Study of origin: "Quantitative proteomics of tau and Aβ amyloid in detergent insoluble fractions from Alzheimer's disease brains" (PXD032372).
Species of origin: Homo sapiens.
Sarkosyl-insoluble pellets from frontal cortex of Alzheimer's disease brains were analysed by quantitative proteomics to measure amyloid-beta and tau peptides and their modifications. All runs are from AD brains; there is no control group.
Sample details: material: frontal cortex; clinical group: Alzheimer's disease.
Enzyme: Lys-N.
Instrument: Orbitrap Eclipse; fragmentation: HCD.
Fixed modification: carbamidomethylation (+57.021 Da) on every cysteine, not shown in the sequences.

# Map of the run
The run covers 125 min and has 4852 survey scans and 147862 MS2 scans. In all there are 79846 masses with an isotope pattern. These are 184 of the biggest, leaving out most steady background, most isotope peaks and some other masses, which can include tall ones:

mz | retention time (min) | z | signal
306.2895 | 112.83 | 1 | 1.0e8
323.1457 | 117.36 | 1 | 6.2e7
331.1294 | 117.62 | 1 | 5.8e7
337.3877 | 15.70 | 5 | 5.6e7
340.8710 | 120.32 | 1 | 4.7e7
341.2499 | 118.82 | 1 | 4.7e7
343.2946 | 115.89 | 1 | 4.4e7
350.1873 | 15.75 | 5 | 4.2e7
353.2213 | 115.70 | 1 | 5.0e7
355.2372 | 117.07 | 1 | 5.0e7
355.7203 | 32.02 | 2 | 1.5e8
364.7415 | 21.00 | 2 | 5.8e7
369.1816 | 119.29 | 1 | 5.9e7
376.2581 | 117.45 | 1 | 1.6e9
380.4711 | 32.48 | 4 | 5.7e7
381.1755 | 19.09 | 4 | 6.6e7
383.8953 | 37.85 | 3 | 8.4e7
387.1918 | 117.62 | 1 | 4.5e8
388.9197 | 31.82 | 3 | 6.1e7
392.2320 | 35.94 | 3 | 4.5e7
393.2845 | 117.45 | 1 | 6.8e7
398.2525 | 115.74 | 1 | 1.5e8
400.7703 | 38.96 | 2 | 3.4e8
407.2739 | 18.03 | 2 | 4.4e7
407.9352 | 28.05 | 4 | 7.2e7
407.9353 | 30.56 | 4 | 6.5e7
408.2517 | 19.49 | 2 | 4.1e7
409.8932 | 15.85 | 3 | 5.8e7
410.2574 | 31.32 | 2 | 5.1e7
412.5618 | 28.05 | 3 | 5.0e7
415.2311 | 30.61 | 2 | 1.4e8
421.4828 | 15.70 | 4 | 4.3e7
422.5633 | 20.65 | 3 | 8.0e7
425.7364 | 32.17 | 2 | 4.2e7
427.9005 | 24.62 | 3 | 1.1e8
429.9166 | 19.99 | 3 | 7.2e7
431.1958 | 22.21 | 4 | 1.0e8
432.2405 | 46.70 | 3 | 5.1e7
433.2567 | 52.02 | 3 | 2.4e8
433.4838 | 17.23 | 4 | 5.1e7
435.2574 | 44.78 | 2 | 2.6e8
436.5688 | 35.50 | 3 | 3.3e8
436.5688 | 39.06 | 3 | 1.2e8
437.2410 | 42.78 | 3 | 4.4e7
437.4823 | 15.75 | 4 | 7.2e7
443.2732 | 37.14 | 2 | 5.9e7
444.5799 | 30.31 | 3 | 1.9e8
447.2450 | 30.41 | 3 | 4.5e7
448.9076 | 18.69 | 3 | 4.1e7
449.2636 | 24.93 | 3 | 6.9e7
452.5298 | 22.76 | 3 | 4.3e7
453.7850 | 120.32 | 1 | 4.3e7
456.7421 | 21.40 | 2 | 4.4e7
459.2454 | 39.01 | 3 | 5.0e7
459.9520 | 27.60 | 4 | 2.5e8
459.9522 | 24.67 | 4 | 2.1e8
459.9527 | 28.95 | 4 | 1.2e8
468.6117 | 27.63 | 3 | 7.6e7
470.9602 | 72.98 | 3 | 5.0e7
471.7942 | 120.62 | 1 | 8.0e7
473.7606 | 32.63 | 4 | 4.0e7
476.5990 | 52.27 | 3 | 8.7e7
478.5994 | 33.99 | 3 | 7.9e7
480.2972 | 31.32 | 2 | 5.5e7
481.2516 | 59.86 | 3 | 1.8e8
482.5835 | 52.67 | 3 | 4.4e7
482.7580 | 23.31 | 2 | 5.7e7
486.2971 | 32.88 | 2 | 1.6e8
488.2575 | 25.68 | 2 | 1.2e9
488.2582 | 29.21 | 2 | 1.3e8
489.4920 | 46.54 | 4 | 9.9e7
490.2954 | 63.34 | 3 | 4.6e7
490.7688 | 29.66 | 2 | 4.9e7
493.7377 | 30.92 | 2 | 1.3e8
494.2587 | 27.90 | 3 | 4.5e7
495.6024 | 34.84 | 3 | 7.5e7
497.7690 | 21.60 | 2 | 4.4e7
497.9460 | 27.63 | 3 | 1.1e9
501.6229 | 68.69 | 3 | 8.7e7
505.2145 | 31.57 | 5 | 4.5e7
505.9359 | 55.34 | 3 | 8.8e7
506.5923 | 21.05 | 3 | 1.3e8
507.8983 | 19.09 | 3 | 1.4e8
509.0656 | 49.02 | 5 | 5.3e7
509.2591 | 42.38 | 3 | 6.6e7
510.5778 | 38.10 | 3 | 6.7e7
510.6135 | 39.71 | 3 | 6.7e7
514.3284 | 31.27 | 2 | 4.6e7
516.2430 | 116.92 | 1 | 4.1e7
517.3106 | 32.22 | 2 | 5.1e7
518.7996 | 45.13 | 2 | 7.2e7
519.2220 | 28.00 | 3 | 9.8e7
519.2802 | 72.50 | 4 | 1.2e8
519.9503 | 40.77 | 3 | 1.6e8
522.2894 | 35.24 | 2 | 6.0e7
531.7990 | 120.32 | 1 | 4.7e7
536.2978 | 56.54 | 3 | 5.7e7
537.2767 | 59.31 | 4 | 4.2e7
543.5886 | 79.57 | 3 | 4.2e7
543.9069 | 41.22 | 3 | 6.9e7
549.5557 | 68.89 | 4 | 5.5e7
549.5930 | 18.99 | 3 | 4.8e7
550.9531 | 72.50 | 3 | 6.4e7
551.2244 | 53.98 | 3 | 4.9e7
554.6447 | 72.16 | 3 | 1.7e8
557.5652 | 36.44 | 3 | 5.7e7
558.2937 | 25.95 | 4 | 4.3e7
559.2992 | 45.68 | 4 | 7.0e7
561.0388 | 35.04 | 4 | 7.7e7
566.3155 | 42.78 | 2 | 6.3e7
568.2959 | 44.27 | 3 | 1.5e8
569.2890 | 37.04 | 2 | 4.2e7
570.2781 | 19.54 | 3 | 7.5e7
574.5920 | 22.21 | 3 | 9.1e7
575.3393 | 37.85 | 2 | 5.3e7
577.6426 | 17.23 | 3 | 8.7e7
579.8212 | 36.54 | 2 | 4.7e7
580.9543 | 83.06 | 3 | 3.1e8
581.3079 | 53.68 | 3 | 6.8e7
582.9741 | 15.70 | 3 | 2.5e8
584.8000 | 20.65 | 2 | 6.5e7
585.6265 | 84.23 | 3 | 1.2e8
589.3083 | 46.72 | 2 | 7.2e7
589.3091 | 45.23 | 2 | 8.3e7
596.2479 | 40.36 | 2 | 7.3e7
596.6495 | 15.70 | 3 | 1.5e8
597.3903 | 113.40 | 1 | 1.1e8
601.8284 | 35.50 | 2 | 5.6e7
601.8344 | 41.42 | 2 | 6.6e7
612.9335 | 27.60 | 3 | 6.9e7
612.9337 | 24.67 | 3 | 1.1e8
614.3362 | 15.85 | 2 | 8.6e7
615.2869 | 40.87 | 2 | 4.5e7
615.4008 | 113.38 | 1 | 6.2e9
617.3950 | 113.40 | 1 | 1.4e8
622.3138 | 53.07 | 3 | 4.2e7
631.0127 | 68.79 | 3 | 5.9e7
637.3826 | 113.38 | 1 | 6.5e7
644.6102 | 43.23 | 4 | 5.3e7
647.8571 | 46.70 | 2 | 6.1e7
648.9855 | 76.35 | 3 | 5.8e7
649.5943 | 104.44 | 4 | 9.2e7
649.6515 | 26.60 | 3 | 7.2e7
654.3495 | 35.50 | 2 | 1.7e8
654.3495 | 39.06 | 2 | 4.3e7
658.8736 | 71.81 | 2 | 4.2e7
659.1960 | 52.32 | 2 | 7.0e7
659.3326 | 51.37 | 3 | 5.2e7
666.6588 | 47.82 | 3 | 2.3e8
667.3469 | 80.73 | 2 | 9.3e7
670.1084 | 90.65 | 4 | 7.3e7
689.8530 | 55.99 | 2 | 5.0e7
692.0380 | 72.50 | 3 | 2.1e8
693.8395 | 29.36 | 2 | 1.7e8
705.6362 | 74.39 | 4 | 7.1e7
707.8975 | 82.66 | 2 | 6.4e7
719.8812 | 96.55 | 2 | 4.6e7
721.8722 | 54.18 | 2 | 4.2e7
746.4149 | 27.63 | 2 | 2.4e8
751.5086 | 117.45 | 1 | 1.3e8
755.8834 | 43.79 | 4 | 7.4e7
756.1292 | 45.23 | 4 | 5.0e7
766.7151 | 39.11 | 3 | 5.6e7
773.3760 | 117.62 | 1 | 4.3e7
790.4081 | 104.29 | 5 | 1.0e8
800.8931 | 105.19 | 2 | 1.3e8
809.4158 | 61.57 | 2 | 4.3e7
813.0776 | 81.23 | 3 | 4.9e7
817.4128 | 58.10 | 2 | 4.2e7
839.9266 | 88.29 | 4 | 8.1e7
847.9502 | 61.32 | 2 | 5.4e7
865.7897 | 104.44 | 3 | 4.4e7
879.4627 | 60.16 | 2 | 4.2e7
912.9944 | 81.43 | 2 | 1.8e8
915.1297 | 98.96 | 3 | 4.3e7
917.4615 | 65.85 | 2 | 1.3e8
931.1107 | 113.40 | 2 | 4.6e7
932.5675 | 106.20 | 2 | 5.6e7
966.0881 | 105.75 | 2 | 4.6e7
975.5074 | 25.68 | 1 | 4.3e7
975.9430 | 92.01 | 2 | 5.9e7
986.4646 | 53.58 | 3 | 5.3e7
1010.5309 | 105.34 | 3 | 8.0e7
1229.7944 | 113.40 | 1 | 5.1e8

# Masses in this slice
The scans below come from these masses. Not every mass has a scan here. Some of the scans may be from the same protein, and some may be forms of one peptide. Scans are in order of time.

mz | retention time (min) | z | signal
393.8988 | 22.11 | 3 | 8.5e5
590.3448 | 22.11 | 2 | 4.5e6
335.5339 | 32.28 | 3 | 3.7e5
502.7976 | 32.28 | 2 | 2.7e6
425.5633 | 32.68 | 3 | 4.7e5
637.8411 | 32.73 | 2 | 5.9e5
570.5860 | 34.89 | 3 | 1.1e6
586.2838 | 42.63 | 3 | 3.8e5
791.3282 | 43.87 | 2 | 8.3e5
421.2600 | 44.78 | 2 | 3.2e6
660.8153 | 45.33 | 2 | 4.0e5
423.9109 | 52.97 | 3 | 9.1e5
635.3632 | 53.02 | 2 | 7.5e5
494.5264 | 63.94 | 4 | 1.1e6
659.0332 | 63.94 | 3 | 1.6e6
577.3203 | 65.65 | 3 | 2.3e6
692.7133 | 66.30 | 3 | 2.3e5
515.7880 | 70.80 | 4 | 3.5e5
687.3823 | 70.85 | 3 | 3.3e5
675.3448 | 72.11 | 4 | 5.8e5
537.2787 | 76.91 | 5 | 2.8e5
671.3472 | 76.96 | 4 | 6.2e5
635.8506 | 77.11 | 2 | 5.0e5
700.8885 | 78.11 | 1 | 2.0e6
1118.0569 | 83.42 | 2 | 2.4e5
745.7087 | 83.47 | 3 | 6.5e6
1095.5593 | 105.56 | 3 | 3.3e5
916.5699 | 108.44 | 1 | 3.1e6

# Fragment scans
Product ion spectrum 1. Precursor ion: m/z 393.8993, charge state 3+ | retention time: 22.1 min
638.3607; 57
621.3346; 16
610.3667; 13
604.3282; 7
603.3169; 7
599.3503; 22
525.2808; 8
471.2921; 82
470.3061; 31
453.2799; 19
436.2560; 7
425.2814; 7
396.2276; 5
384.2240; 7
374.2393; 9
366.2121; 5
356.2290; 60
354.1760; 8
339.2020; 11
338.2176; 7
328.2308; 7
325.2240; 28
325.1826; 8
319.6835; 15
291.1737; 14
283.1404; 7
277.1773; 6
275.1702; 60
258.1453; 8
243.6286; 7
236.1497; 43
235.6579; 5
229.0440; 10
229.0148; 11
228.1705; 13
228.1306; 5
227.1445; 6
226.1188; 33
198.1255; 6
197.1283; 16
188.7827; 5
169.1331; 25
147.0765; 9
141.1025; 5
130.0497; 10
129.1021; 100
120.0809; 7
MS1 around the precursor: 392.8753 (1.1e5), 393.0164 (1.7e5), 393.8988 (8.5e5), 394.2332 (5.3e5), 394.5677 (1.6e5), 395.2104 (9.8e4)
Top hit: KNIPQGAPVKQ
Assignment confidence: 0.99
Fragment assignments:
y1+	147.0765
y2+	275.1702
y3+	374.2393
y4+	471.2921
y4++	236.1497
y6+	599.3503
b3+	356.2290
b4+	453.2799
b4++	227.1445
b5++	291.1737
b6+	638.3607
b6++	319.6835
y1-NH3+	130.0497
y2-NH3+	258.1453
b2-NH3+	226.1188
b3-H2O+	338.2176
b3-NH3+	339.2020
b4-NH3+	436.2560
b6-NH3+	621.3346
a3+	328.2308
a6+	610.3667
int. PV-CO	169.1331
int. PV	197.1283
int. VK	228.1705
int. PQG	283.1404
int. PVK	325.2240
int. PQGA	354.1760

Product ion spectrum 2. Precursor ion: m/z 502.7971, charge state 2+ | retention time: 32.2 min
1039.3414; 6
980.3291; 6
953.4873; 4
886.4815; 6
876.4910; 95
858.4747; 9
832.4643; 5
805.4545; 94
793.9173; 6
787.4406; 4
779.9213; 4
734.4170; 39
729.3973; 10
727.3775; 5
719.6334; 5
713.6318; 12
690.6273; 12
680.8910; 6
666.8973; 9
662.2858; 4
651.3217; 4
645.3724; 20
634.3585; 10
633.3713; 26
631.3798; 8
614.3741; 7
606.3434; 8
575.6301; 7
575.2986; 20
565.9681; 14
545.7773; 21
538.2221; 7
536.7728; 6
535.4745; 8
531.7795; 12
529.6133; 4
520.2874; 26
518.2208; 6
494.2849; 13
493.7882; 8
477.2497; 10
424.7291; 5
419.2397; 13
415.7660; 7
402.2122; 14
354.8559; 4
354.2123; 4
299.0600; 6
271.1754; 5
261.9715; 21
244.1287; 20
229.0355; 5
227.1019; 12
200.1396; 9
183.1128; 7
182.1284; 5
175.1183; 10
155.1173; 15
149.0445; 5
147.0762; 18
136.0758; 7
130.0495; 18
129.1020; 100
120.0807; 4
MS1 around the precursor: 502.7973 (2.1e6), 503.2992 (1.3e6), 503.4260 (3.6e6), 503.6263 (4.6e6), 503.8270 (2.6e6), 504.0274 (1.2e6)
Top hit: KAATITPFR
Assignment confidence: 0.99
Fragment assignments:
y1+	175.1183
y3+	419.2397
y4+	520.2874
y5+	633.3713
y6+	734.4170
y7+	805.4545
y8+	876.4910
b2+	200.1396
b3+	271.1754
y3-NH3+	402.2122
y7-H2O+	787.4406
y8-H2O+	858.4747
b2-H2O+	182.1284
b2-NH3+	183.1128
b4-H2O+	354.2123
precursor-H2O++	493.7882
precursor-NH3++	494.2849
int. AAT	244.1287
imm(F)	120.0807

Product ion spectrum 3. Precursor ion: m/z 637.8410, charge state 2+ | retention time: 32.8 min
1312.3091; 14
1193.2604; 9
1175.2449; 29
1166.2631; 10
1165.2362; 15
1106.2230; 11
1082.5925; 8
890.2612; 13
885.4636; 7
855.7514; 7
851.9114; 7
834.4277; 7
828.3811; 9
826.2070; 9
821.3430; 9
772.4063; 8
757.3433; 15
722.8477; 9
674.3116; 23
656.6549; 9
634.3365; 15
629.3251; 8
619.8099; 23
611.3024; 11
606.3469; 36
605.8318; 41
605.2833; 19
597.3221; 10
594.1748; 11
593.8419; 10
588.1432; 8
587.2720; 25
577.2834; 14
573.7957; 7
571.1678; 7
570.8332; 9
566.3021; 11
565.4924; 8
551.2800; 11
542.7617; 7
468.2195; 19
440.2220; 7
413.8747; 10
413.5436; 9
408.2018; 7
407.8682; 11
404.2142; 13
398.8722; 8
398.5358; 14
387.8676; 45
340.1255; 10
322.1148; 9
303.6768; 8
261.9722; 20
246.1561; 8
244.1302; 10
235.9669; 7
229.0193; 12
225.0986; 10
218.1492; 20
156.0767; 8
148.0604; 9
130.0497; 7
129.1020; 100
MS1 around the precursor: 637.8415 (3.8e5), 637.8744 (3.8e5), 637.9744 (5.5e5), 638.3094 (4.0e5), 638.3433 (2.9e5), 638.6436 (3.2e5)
Top hit: KPNTAM[Oxidation]LLGDAK
Assignment confidence: 0.90
Fragment assignments:
y2+	218.1492
y8+	834.4277
y11++	573.7957
b7+	772.4063
y1-H2O+	129.1020
precursor-NH3++	629.3251

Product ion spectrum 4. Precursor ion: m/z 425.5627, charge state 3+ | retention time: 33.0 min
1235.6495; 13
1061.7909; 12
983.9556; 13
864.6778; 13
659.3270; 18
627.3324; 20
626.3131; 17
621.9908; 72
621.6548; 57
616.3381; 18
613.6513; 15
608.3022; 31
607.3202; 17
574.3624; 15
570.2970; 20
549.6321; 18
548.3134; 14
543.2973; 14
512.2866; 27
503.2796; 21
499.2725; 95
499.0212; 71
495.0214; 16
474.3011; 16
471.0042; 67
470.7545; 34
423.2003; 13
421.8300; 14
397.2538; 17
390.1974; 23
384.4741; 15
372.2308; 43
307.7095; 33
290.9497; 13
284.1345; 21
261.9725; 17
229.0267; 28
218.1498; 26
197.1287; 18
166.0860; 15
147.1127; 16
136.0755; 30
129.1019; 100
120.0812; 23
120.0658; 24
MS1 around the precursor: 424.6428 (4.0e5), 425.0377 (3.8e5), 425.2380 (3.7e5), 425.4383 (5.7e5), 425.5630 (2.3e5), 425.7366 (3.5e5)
Top hit: KPNTAM[Oxidation]LLGDAK
Assignment confidence: 0.90
Fragment assignments:
y1+	147.1127
y2+	218.1498
y4+	390.1974
y5+	503.2796
b5+	512.2866
b6+	659.3270
y1-H2O+	129.1019

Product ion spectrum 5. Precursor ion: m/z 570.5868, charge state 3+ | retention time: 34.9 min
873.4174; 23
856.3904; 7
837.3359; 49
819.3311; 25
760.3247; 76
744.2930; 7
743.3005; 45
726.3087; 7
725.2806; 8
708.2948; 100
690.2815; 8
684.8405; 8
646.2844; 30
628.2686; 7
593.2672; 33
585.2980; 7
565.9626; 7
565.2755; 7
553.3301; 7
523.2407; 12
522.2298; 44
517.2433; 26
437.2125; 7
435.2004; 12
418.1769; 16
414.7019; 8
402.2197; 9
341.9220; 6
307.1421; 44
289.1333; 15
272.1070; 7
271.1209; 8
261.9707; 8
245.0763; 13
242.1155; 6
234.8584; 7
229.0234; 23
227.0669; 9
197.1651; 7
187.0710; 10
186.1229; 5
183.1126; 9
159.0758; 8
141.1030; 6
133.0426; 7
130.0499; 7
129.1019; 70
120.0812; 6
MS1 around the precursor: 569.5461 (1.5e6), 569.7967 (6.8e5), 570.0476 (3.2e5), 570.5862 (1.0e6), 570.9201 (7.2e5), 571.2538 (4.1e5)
Top hit: KCLDENLEDASQCK
Assignment confidence: 0.99
Fragment assignments:
y2+	307.1421
y3+	435.2004
y4+	522.2298
y5+	593.2672
y6+	708.2948
y7+	837.3359
b2+	289.1333
b3+	402.2197
b4+	517.2433
b5+	646.2844
b6+	760.3247
b7+	873.4174
b7++	437.2125
y1-H2O+	129.1019
y3-NH3+	418.1769
y6-H2O+	690.2815
y7-H2O+	819.3311
b2-H2O+	271.1209
b2-NH3+	272.1070
b5-H2O+	628.2686
b6-NH3+	743.3005
b7-NH3+	856.3904
int. AS	159.0758
int. DA	187.0710
int. DE-H2O	227.0669
int. DE	245.0763
imm(C(cam))	133.0426

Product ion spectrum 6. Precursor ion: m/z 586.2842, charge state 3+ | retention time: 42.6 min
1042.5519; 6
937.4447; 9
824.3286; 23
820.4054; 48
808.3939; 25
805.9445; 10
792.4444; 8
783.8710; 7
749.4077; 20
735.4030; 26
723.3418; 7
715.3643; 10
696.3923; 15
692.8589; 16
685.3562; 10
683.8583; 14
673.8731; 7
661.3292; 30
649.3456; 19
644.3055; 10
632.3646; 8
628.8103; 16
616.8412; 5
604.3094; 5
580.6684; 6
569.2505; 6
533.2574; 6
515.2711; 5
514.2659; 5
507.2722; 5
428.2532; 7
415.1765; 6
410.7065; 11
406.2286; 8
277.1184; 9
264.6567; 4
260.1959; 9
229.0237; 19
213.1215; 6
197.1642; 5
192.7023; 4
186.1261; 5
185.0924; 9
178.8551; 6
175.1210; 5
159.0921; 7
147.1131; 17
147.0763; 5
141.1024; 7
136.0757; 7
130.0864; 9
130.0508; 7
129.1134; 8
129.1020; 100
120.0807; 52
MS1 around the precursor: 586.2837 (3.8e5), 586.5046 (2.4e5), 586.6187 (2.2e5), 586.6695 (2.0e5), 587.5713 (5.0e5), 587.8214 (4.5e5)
Top hit: KFEAGQFEPSETTAKS
Assignment confidence: 0.90
Fragment assignments:
y4+	406.2286
y5+	507.2722
y7+	723.3418
y8+	820.4054
y8++	410.7065
b6+	661.3292
b7+	808.3939
b8+	937.4447
b5-H2O+	515.2711
b6-NH3+	644.3055
imm(F)	120.0807

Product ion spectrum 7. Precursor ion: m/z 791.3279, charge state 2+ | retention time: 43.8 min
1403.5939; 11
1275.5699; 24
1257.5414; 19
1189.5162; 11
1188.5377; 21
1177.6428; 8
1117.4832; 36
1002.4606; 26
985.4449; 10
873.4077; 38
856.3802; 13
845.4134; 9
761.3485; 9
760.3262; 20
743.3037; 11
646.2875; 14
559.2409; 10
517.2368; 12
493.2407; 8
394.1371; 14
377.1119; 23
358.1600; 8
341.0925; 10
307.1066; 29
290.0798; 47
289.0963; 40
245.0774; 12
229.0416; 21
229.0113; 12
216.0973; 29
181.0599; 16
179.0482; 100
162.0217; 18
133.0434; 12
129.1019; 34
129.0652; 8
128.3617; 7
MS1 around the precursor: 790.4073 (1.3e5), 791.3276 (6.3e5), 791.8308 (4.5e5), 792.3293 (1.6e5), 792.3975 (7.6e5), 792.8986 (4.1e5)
Relative to scan 5, this peptide measures about 128.10 Da lighter. Recurring here: scan 5's b4+, b5+, b6+ and b7+. Moved by the same mass: scan 5's y2+ to 179.0482 (y1+ here), y3+ to 307.1066 (y2+ here), y4+ to 394.1371 (y3+ here).
Top hit: KCLDENLEDASQC
Assignment confidence: 0.99
Fragment assignments:
y1+	179.0482
y2+	307.1066
y3+	394.1371
b4+	517.2368
b5+	646.2875
b6+	760.3262
b7+	873.4077
b8+	1002.4606
b9+	1117.4832
b9++	559.2409
b10+	1188.5377
b11+	1275.5699
b12+	1403.5939
y2-H2O+	289.0963
y2-NH3+	290.0798
y3-NH3+	377.1119
b6-NH3+	743.3037
b7-NH3+	856.3802
b8-NH3+	985.4449
b11-H2O+	1257.5414
a7+	845.4134
int. SQ	216.0973
int. DE	245.0774
int. LDE	358.1600
imm(C(cam))	133.0434

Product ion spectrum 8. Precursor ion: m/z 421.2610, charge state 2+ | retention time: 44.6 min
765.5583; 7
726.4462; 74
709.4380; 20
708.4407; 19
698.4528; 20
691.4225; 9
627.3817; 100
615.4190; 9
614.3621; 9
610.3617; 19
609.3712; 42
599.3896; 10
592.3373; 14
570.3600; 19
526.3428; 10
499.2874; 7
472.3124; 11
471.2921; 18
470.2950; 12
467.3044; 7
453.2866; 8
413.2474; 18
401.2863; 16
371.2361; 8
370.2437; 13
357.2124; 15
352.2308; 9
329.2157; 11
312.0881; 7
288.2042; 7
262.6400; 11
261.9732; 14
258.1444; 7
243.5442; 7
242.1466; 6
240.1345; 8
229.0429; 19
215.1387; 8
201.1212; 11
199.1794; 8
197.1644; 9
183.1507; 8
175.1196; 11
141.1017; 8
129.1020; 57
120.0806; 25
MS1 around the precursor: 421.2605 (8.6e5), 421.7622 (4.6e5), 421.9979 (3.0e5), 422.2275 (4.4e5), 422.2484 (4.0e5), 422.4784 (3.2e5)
Top hit: KQLTVGVP
Assignment confidence: 0.99
Fragment assignments:
y2+	215.1387
b3+	370.2437
b4+	471.2921
b5+	570.3600
b6+	627.3817
b7+	726.4462
b2-NH3+	240.1345
b3-H2O+	352.2308
b6-H2O+	609.3712
b7-H2O+	708.4407
a6+	599.3896
a7+	698.4528
int. TV	201.1212
int. TVG	258.1444
int. TVGV	357.2124

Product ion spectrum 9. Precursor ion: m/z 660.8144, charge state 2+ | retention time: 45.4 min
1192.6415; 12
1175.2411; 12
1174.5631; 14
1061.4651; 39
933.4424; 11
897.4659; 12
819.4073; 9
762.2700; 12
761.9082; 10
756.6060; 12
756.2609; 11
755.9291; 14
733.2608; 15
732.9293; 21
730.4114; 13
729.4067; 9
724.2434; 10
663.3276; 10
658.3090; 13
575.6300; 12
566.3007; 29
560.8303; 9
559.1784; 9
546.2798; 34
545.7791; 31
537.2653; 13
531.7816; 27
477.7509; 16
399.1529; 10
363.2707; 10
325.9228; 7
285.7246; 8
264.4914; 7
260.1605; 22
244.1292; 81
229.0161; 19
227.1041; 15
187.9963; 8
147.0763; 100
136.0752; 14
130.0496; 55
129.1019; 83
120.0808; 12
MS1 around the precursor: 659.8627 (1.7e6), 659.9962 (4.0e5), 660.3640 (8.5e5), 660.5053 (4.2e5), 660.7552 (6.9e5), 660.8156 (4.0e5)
Top hit: KFVQCPDGELQ
Assignment confidence: 0.80
Fragment assignments:
y1+	147.0763
y2+	260.1605
y6+	658.3090
b5+	663.3276
b9+	1061.4651
b10+	1174.5631
y1-NH3+	130.0496
int. PDGE	399.1529
imm(F)	120.0808

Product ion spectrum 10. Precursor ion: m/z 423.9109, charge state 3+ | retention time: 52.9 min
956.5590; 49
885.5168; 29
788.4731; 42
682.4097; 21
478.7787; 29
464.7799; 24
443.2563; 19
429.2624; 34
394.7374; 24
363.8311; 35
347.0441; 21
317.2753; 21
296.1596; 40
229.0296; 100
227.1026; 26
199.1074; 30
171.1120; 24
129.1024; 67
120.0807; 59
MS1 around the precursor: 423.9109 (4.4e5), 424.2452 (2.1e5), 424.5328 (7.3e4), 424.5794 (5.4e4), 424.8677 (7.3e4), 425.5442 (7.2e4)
Top hit: KDGKVIFPAPTP
Assignment confidence: 0.90
Fragment assignments:
b7+	788.4731
b7++	394.7374
b8+	885.5168
b8++	443.2563
b9+	956.5590
b9++	478.7787
y2-H2O+	199.1074
y3-H2O+	296.1596
b2-NH3+	227.1026
imm(F)	120.0807

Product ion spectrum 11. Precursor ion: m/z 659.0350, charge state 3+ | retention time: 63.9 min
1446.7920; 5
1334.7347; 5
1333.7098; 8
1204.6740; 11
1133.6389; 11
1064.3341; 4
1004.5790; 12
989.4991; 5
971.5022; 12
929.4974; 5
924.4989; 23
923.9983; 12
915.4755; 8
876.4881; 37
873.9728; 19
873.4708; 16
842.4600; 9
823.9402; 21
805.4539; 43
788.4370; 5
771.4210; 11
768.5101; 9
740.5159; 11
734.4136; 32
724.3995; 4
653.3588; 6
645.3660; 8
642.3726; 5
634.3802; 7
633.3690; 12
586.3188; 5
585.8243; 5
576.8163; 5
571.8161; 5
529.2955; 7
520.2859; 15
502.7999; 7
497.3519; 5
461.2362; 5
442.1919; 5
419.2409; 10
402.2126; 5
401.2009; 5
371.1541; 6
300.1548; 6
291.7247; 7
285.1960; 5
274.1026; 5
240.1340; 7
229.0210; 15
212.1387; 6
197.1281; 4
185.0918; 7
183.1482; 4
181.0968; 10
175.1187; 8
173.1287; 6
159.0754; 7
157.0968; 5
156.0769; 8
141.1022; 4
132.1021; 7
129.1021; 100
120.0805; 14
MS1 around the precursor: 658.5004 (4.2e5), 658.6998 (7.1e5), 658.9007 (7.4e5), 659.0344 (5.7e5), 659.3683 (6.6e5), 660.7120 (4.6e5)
Compared with scan 2, the neutral mass is about 970.50 Da heavier. The peaks in common include scan 2's y1+, y3+, y4+, y5+, y6+, y7+ and y8+.
Top hit: KTVAELEAEKAATITPFR
Assignment confidence: 0.99
Fragment assignments:
y1+	175.1187
y3+	419.2409
y4+	520.2859
y5+	633.3690
y6+	734.4136
y7+	805.4539
y8+	876.4881
y9+	1004.5790
y9++	502.7999
y10+	1133.6389
y11+	1204.6740
y12+	1333.7098
y13+	1446.7920
y15++	823.9402
y16++	873.4708
y17++	923.9983
b5+	529.2955
b6+	642.3726
b7+	771.4210
b8+	842.4600
b9+	971.5022
b11++	585.8243
y3-NH3+	402.2126
y17-NH3++	915.4755
b2-H2O+	212.1387
b11-H2O++	576.8163
precursor-NH3+++	653.3588
int. VAE	300.1548
int. TVAE	401.2009
imm(F)	120.0805
y16++ iso1	873.9728
y17++ iso1	924.4989

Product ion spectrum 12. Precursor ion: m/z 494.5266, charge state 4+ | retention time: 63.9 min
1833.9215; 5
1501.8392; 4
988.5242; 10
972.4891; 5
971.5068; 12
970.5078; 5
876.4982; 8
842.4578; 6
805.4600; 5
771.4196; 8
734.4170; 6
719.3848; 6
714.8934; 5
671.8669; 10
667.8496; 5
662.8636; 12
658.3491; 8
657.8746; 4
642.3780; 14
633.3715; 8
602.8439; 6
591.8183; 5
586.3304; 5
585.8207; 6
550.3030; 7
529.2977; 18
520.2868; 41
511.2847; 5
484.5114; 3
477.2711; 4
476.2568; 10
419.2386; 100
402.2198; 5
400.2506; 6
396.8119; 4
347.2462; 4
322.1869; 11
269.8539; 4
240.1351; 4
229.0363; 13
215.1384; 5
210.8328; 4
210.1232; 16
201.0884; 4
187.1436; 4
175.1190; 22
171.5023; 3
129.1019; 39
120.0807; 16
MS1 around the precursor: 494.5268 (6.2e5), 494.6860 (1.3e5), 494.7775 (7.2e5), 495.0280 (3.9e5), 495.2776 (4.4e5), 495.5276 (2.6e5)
The same neutral mass as scan 11, in a different charge state and at about the same time. Shared peaks include that scan's b11++, y1+, y3+, y4+, y5+, y6+, y7+ and y8+.
Top hit: KTVAELEAEKAATITPFR
Assignment confidence: 0.99
Fragment assignments:
y1+	175.1190
y2+	322.1869
y3+	419.2386
y3++	210.1232
y4+	520.2868
y5+	633.3715
y6+	734.4170
y7+	805.4600
y8+	876.4982
y11++	602.8439
y11+++	402.2198
b4+	400.2506
b5+	529.2977
b6+	642.3780
b7+	771.4196
b8+	842.4578
b9+	971.5068
b10++	550.3030
b11++	585.8207
b13++	671.8669
y12-H2O++	658.3491
y13-H2O++	714.8934
b5-H2O+	511.2847
b13-H2O++	662.8636
int. TI-CO	187.1436
int. AE	201.0884
int. TI	215.1384
imm(F)	120.0807

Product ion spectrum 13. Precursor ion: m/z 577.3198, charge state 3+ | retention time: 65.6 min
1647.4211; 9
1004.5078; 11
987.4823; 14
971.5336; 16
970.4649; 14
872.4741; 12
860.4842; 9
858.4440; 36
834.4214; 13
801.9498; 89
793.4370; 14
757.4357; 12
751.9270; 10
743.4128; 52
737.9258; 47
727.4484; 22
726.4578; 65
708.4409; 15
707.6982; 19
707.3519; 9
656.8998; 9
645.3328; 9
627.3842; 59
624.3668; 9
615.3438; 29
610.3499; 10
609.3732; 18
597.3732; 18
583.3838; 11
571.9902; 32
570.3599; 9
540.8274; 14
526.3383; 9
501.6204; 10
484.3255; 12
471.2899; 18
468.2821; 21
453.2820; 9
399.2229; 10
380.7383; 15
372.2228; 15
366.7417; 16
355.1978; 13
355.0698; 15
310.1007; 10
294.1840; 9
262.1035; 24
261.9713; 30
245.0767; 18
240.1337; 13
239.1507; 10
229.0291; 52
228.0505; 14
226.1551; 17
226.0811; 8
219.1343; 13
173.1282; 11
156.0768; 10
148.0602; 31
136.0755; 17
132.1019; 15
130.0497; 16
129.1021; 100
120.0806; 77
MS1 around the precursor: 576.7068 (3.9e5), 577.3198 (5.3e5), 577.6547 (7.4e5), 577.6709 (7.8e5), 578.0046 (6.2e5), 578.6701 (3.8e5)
Against scan 8, this peptide measures about 888.43 Da heavier. Shared peaks include scan 8's b4+, b5+, b6+ and b7+.
Top hit: KQLTVGVPKEIFQNE
Assignment confidence: 0.99
Fragment assignments:
y1+	148.0602
y2+	262.1035
y8+	1004.5078
b4+	471.2899
b5+	570.3599
b6+	627.3842
b7+	726.4578
b10++	540.8274
b11++	597.3732
y1-H2O+	130.0497
y2-NH3+	245.0767
y8-NH3+	987.4823
b2-H2O+	239.1507
b2-NH3+	240.1337
b2-H2O++	120.0806
b4-H2O+	453.2820
b6-H2O+	609.3732
b6-NH3+	610.3499
b7-H2O+	708.4409
int. PKE	355.1978
int. PKEI	468.2821
int. PKEIFQ	743.4128

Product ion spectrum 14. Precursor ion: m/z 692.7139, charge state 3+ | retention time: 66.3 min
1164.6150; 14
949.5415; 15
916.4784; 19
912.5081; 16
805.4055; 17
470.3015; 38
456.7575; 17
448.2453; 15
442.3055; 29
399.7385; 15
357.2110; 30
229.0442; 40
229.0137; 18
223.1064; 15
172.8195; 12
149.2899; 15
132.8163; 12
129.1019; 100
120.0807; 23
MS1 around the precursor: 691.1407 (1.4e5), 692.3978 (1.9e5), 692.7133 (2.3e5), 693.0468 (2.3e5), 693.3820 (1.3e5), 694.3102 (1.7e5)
Top hit: KVRAPM[Oxidation]VNPTLGVHEADLL
Assignment confidence: 0.60
Fragment assignments:
y11+	1164.6150
b7++	399.7385
b8+	912.5081
b8++	456.7575
b17++	916.4784
b8-NH3++	448.2453

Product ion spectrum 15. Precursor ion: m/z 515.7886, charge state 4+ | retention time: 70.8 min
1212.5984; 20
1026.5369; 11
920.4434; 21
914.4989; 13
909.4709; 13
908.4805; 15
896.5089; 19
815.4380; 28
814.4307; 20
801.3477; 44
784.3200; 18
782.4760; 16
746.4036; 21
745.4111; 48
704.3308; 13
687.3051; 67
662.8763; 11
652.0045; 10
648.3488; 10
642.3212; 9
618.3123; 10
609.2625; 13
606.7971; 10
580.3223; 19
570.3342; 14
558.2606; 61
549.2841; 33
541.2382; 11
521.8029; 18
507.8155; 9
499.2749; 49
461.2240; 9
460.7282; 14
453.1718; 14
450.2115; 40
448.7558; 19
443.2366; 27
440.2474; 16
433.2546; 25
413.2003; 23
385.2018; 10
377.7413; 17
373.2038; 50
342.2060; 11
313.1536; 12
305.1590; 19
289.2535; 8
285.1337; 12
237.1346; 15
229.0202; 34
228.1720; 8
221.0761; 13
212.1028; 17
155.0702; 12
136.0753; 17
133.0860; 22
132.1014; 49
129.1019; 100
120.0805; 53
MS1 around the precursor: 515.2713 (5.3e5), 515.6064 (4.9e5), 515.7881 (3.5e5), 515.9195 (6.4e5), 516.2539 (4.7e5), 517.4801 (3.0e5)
Top hit: KVRAPMVNPTLGVHEADLL
Assignment confidence: 0.90
Fragment assignments:
y1+	132.1014
b2+	228.1720
b6++	342.2060
b7+	782.4760
b8+	896.5089
b8++	448.7558
b15++	815.4380
b17++	908.4805
b8-NH3++	440.2474

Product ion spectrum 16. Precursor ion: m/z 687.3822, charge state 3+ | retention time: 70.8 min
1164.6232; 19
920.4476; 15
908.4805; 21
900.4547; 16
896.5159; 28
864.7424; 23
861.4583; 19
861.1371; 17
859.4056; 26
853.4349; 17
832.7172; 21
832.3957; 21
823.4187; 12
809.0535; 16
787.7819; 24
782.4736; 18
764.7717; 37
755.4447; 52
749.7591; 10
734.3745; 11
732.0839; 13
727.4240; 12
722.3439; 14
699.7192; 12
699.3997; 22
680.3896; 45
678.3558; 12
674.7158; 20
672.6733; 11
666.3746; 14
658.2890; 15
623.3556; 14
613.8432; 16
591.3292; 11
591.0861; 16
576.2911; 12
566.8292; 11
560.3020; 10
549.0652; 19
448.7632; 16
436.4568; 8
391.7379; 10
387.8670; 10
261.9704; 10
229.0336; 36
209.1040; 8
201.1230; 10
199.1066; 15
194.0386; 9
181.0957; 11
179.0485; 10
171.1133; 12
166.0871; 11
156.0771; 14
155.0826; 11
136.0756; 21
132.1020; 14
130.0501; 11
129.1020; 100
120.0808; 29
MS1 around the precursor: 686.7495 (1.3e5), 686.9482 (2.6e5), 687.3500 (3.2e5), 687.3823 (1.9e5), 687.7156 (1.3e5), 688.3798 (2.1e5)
The same neutral mass as scan 15, at another charge and at about the same time. Shared peaks include that scan's b7+, b8+, b8++, b17++ and y1+.
Top hit: KVRAPMVNPTLGVHEADLL
Assignment confidence: 0.90
Fragment assignments:
y1+	132.1020
y5+	560.3020
y8+	853.4349
y11+	1164.6232
b7+	782.4736
b7++	391.7379
b8+	896.5159
b8++	448.7632
b17++	908.4805
b6-NH3+	666.3746

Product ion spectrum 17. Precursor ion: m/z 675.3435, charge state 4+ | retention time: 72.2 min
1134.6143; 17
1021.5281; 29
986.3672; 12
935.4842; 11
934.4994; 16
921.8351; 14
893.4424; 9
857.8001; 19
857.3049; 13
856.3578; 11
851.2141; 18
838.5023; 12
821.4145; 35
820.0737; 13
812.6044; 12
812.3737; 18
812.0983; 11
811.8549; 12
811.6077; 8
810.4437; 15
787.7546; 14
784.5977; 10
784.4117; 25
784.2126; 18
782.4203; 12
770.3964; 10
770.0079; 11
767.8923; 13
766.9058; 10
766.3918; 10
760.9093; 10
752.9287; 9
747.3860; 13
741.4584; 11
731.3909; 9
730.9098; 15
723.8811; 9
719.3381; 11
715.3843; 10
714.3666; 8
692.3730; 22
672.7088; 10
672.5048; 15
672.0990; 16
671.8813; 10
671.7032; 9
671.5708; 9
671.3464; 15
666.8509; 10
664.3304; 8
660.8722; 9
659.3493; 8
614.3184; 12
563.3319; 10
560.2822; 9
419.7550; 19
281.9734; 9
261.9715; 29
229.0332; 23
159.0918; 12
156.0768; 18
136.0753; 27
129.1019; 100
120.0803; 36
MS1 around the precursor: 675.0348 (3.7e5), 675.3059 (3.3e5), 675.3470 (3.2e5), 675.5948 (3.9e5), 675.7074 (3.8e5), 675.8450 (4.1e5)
Top hit: KIFRQM[Oxidation]DTNNDGKLSLEEFIRGA
Assignment confidence: 0.90
Fragment assignments:
y5+	563.3319
y6+	692.3730
y7+	821.4145
y8+	934.4994
y9+	1021.5281
y10+	1134.6143
b7+	935.4842
y14-NH3++	766.3918
precursor-CH4SO++++	659.3493
imm(F)	120.0803

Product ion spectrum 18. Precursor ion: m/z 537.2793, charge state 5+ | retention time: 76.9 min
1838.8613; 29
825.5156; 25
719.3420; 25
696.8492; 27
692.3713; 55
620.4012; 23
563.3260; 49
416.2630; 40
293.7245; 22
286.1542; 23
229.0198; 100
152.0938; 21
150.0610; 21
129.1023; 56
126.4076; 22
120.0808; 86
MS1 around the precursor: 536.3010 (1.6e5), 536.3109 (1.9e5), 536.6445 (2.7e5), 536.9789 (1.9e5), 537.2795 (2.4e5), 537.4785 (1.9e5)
Top hit: KIFRQMDTNNDGKLSLEEFIRGA
Assignment confidence: 0.60
Fragment assignments:
y3++	152.0938
y4+	416.2630
y5+	563.3260
y6+	692.3713
y3-NH3+	286.1542
imm(F)	120.0808

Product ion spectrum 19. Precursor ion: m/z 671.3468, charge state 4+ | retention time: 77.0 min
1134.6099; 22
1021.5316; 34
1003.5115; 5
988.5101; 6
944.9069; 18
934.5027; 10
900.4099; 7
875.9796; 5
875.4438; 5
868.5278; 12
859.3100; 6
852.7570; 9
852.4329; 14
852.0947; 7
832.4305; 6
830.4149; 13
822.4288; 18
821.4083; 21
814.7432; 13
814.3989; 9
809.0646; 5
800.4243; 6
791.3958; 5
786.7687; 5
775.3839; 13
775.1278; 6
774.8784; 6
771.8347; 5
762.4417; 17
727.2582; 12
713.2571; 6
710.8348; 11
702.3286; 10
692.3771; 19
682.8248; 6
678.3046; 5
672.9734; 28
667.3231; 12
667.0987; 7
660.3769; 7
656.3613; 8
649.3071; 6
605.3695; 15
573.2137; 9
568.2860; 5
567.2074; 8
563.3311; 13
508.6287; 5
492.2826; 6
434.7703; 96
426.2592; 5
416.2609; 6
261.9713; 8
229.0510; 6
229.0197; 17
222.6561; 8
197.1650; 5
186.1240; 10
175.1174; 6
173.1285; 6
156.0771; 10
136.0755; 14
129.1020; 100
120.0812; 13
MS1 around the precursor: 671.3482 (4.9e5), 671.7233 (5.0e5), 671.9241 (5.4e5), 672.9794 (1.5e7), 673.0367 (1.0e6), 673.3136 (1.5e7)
Against scan 17, this peptide measures about 15.99 Da lighter. Recurring here: that scan's y5+, y6+, y7+, y8+, y9+ and y10+.
Top hit: KIFRQMDTNNDGKLSLEEFIRGA
Assignment confidence: 0.99
Fragment assignments:
y4+	416.2609
y5+	563.3311
y6+	692.3771
y7+	821.4083
y8+	934.5027
y9+	1021.5316
y10+	1134.6099
y12++	660.3769
y21+++	814.3989
y22+++	852.0947
b12++	710.8348
b13++	774.8784
b3-H2O++	186.1240
b8-NH3+	1003.5115
b12-NH3++	702.3286
b14-H2O++	822.4288
precursor-NH3++++	667.0987
imm(F)	120.0812
y22+++ iso1	852.4329

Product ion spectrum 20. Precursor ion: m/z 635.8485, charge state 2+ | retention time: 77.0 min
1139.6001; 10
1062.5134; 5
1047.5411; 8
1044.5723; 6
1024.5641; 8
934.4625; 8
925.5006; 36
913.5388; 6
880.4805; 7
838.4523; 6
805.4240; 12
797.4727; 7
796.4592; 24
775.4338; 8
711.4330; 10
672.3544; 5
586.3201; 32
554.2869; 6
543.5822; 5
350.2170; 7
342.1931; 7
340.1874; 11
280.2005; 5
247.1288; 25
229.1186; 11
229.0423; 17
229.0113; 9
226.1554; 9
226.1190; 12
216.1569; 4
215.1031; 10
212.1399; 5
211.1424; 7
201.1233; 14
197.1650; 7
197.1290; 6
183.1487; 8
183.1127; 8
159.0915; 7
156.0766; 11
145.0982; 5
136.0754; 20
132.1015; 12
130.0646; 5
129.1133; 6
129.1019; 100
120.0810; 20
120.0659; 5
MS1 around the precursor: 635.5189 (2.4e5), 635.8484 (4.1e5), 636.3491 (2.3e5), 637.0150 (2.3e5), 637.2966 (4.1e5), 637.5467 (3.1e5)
Top hit: KSLGAEPLEVDL
Assignment confidence: 0.99
Fragment assignments:
y1+	132.1015
y2+	247.1288
b6+	586.3201
b7++	342.1931
b8+	796.4592
b9+	925.5006
b10+	1024.5641
b11+	1139.6001
y2-H2O+	229.1186
int. EPL	340.1874
int. PLEVD	554.2869

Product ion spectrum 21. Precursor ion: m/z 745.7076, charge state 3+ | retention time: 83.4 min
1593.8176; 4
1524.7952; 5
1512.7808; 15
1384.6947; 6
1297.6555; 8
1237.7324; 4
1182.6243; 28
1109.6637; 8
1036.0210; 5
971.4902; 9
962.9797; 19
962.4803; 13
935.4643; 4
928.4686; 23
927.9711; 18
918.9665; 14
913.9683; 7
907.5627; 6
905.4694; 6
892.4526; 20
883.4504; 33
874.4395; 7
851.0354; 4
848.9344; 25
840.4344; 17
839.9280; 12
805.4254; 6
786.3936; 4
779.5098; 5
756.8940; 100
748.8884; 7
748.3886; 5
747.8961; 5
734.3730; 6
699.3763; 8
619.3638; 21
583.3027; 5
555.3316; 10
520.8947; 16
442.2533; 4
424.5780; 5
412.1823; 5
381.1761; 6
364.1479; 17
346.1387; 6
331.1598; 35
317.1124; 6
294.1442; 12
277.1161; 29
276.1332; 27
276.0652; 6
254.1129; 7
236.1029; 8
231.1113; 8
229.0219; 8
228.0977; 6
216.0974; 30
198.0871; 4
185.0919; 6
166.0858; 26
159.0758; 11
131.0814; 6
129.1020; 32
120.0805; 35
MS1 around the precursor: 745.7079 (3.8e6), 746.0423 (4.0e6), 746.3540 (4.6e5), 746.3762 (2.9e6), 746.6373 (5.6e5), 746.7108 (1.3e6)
Top hit: KSDPSIVRLLQCDPSSASQF
Assignment confidence: 0.99
Fragment assignments:
y1+	166.0858
y2+	294.1442
y3+	381.1761
b3+	331.1598
b8++	442.2533
b10+	1109.6637
b10++	555.3316
b11+	1237.7324
b11++	619.3638
b12++	699.3763
b13+	1512.7808
b13++	756.8940
b14++	805.4254
b15++	848.9344
b16++	892.4526
b17++	927.9711
b18++	971.4902
y2-H2O+	276.1332
y2-NH3+	277.1161
y3-NH3+	364.1479
b13-H2O++	747.8961
b13-NH3++	748.3886
b15-H2O++	839.9280
b16-H2O++	883.4504
b17-H2O++	918.9665
b18-H2O++	962.4803
b18-NH3++	962.9797
int. SA-CO	131.0814
int. SA	159.0758
int. PS	185.0919
int. SQ-H2O	198.0871
int. SQ	216.0974
int. CD	276.0652
imm(F)	120.0805
b13-NH3++ iso1	748.8884
b15-H2O++ iso1	840.4344
b17++ iso1	928.4686

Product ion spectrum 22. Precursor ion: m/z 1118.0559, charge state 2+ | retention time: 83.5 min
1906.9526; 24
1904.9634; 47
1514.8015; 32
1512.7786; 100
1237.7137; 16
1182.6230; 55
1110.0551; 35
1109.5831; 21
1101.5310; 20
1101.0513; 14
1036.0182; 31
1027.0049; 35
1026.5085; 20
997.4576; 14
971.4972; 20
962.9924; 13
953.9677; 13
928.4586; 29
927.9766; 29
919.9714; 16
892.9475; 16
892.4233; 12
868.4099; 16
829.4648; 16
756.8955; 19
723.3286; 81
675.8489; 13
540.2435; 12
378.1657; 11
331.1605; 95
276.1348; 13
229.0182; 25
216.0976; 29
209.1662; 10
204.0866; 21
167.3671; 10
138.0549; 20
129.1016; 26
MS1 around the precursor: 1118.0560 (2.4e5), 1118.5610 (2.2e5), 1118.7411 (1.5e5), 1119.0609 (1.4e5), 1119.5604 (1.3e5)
Same neutral mass as scan 21, at another charge and at about the same time. Shared peaks include that scan's b3+, b11+, b13+, b13++, b17++ and b18++.
Top hit: KSDPSIVRLLQCDPSSASQF
Assignment confidence: 0.90
Fragment assignments:
y7+	723.3286
y17+	1904.9634
b3+	331.1605
b11+	1237.7137
b13+	1512.7786
b13++	756.8955
b17++	927.9766
b18++	971.4972
y2-H2O+	276.1348
b18-NH3++	962.9924
b19-H2O++	1026.5085
b19-NH3++	1027.0049
int. SQ	216.0976

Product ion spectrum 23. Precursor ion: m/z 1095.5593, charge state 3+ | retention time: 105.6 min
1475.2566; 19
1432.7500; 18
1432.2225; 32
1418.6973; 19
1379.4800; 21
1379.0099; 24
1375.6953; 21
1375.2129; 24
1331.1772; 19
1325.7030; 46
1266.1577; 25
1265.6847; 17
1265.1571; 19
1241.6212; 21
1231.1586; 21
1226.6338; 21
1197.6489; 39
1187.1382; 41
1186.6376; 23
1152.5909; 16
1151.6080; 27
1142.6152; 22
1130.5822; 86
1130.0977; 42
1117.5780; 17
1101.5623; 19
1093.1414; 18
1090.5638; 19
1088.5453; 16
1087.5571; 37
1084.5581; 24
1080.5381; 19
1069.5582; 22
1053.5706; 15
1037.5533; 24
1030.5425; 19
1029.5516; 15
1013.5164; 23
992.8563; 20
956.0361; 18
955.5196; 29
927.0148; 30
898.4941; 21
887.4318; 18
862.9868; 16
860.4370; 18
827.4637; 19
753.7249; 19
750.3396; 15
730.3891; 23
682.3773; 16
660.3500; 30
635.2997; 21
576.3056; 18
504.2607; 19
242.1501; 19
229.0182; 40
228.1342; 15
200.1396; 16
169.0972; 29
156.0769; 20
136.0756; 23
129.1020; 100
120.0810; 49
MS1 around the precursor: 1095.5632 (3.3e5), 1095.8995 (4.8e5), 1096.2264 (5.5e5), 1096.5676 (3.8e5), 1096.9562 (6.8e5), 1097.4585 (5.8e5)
Top hit: KTTVLAMDQVPRVTIAQGYDALSSMANIAGY
Assignment confidence: 0.60
Fragment assignments:
b15++	827.4637
b16++	862.9868
b17++	927.0148
b18++	955.5196
b21++	1130.0977
b22++	1186.6376
y21-H2O++	1090.5638
b10-H2O+	1069.5582
b24-NH3++	1265.1571
imm(Y)	136.0756
b22++ iso1	1187.1382

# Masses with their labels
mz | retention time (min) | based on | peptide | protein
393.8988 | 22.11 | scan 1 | KNIPQGAPVKQ | NNT
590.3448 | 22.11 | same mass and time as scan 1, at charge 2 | KNIPQGAPVKQ | NNT
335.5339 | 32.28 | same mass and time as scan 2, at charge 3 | KAATITPFR | NNT
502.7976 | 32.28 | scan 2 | KAATITPFR | NNT
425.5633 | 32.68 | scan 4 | KPNTAM[Oxidation]LLGDAK | NNT
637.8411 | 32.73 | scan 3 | KPNTAM[Oxidation]LLGDAK | NNT
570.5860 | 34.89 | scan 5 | KCLDENLEDASQCK | COA6
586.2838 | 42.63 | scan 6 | KFEAGQFEPSETTAKS | COA6
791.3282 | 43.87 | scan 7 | KCLDENLEDASQC | COA6
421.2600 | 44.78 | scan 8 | KQLTVGVP | NNT
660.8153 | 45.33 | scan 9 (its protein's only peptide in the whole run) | KFVQCPDGELQ (uncertain) | RUVBL2, if the peptide is right (rests on one peptide)
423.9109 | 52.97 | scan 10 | KDGKVIFPAPTP | NNT
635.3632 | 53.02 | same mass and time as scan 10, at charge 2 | KDGKVIFPAPTP | NNT
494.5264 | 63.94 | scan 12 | KTVAELEAEKAATITPFR | NNT
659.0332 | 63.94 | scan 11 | KTVAELEAEKAATITPFR | NNT
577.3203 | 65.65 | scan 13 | KQLTVGVPKEIFQNE | NNT
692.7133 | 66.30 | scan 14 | KVRAPM[Oxidation]VNPTLGVHEADLL (uncertain) | NNT, if the peptide is right
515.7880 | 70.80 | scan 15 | KVRAPMVNPTLGVHEADLL | NNT
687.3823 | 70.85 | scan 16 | KVRAPMVNPTLGVHEADLL | NNT
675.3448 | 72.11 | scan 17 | KIFRQM[Oxidation]DTNNDGKLSLEEFIRGA | HPCA (or a close relative)
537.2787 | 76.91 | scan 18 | KIFRQMDTNNDGKLSLEEFIRGA (uncertain) | HPCA (or a close relative), if the peptide is right
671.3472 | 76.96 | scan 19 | KIFRQMDTNNDGKLSLEEFIRGA | HPCA (or a close relative)
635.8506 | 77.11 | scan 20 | KSLGAEPLEVDL | NNT
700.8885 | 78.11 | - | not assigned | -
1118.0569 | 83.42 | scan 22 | KSDPSIVRLLQCDPSSASQF | HPCA (or a close relative)
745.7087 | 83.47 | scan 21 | KSDPSIVRLLQCDPSSASQF | HPCA (or a close relative)
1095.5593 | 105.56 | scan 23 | KTTVLAMDQVPRVTIAQGYDALSSMANIAGY (uncertain) | NNT, if the peptide is right
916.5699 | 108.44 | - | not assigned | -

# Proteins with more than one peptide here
- Scans 1, 2, 3, 4, 8, 10, 11, 12, 13, 15, 16 and 20: 9 peptides of NAD(P) transhydrogenase, mitochondrial (NNT, Q13423). These scans cover residues 55-69, 127-145, 267-278, 430-470 and 1059-1070 of its 1086 residues. Scans 14 and 23 may belong here too.
- Scans 5, 6 and 7: 3 peptides of Cytochrome c oxidase assembly factor 6 homolog (COA6, Q5JTJ3). These scans cover residues 67-80 and 110-125 of its 125 residues.
- Scans 17, 19, 21 and 22: 2 peptides of Neuron-specific calcium-binding protein hippocalcin (HPCA, P84074). These scans cover residues 151-193 of its 193 residues. Each could also come from a close relative. Scan 18 may belong here too.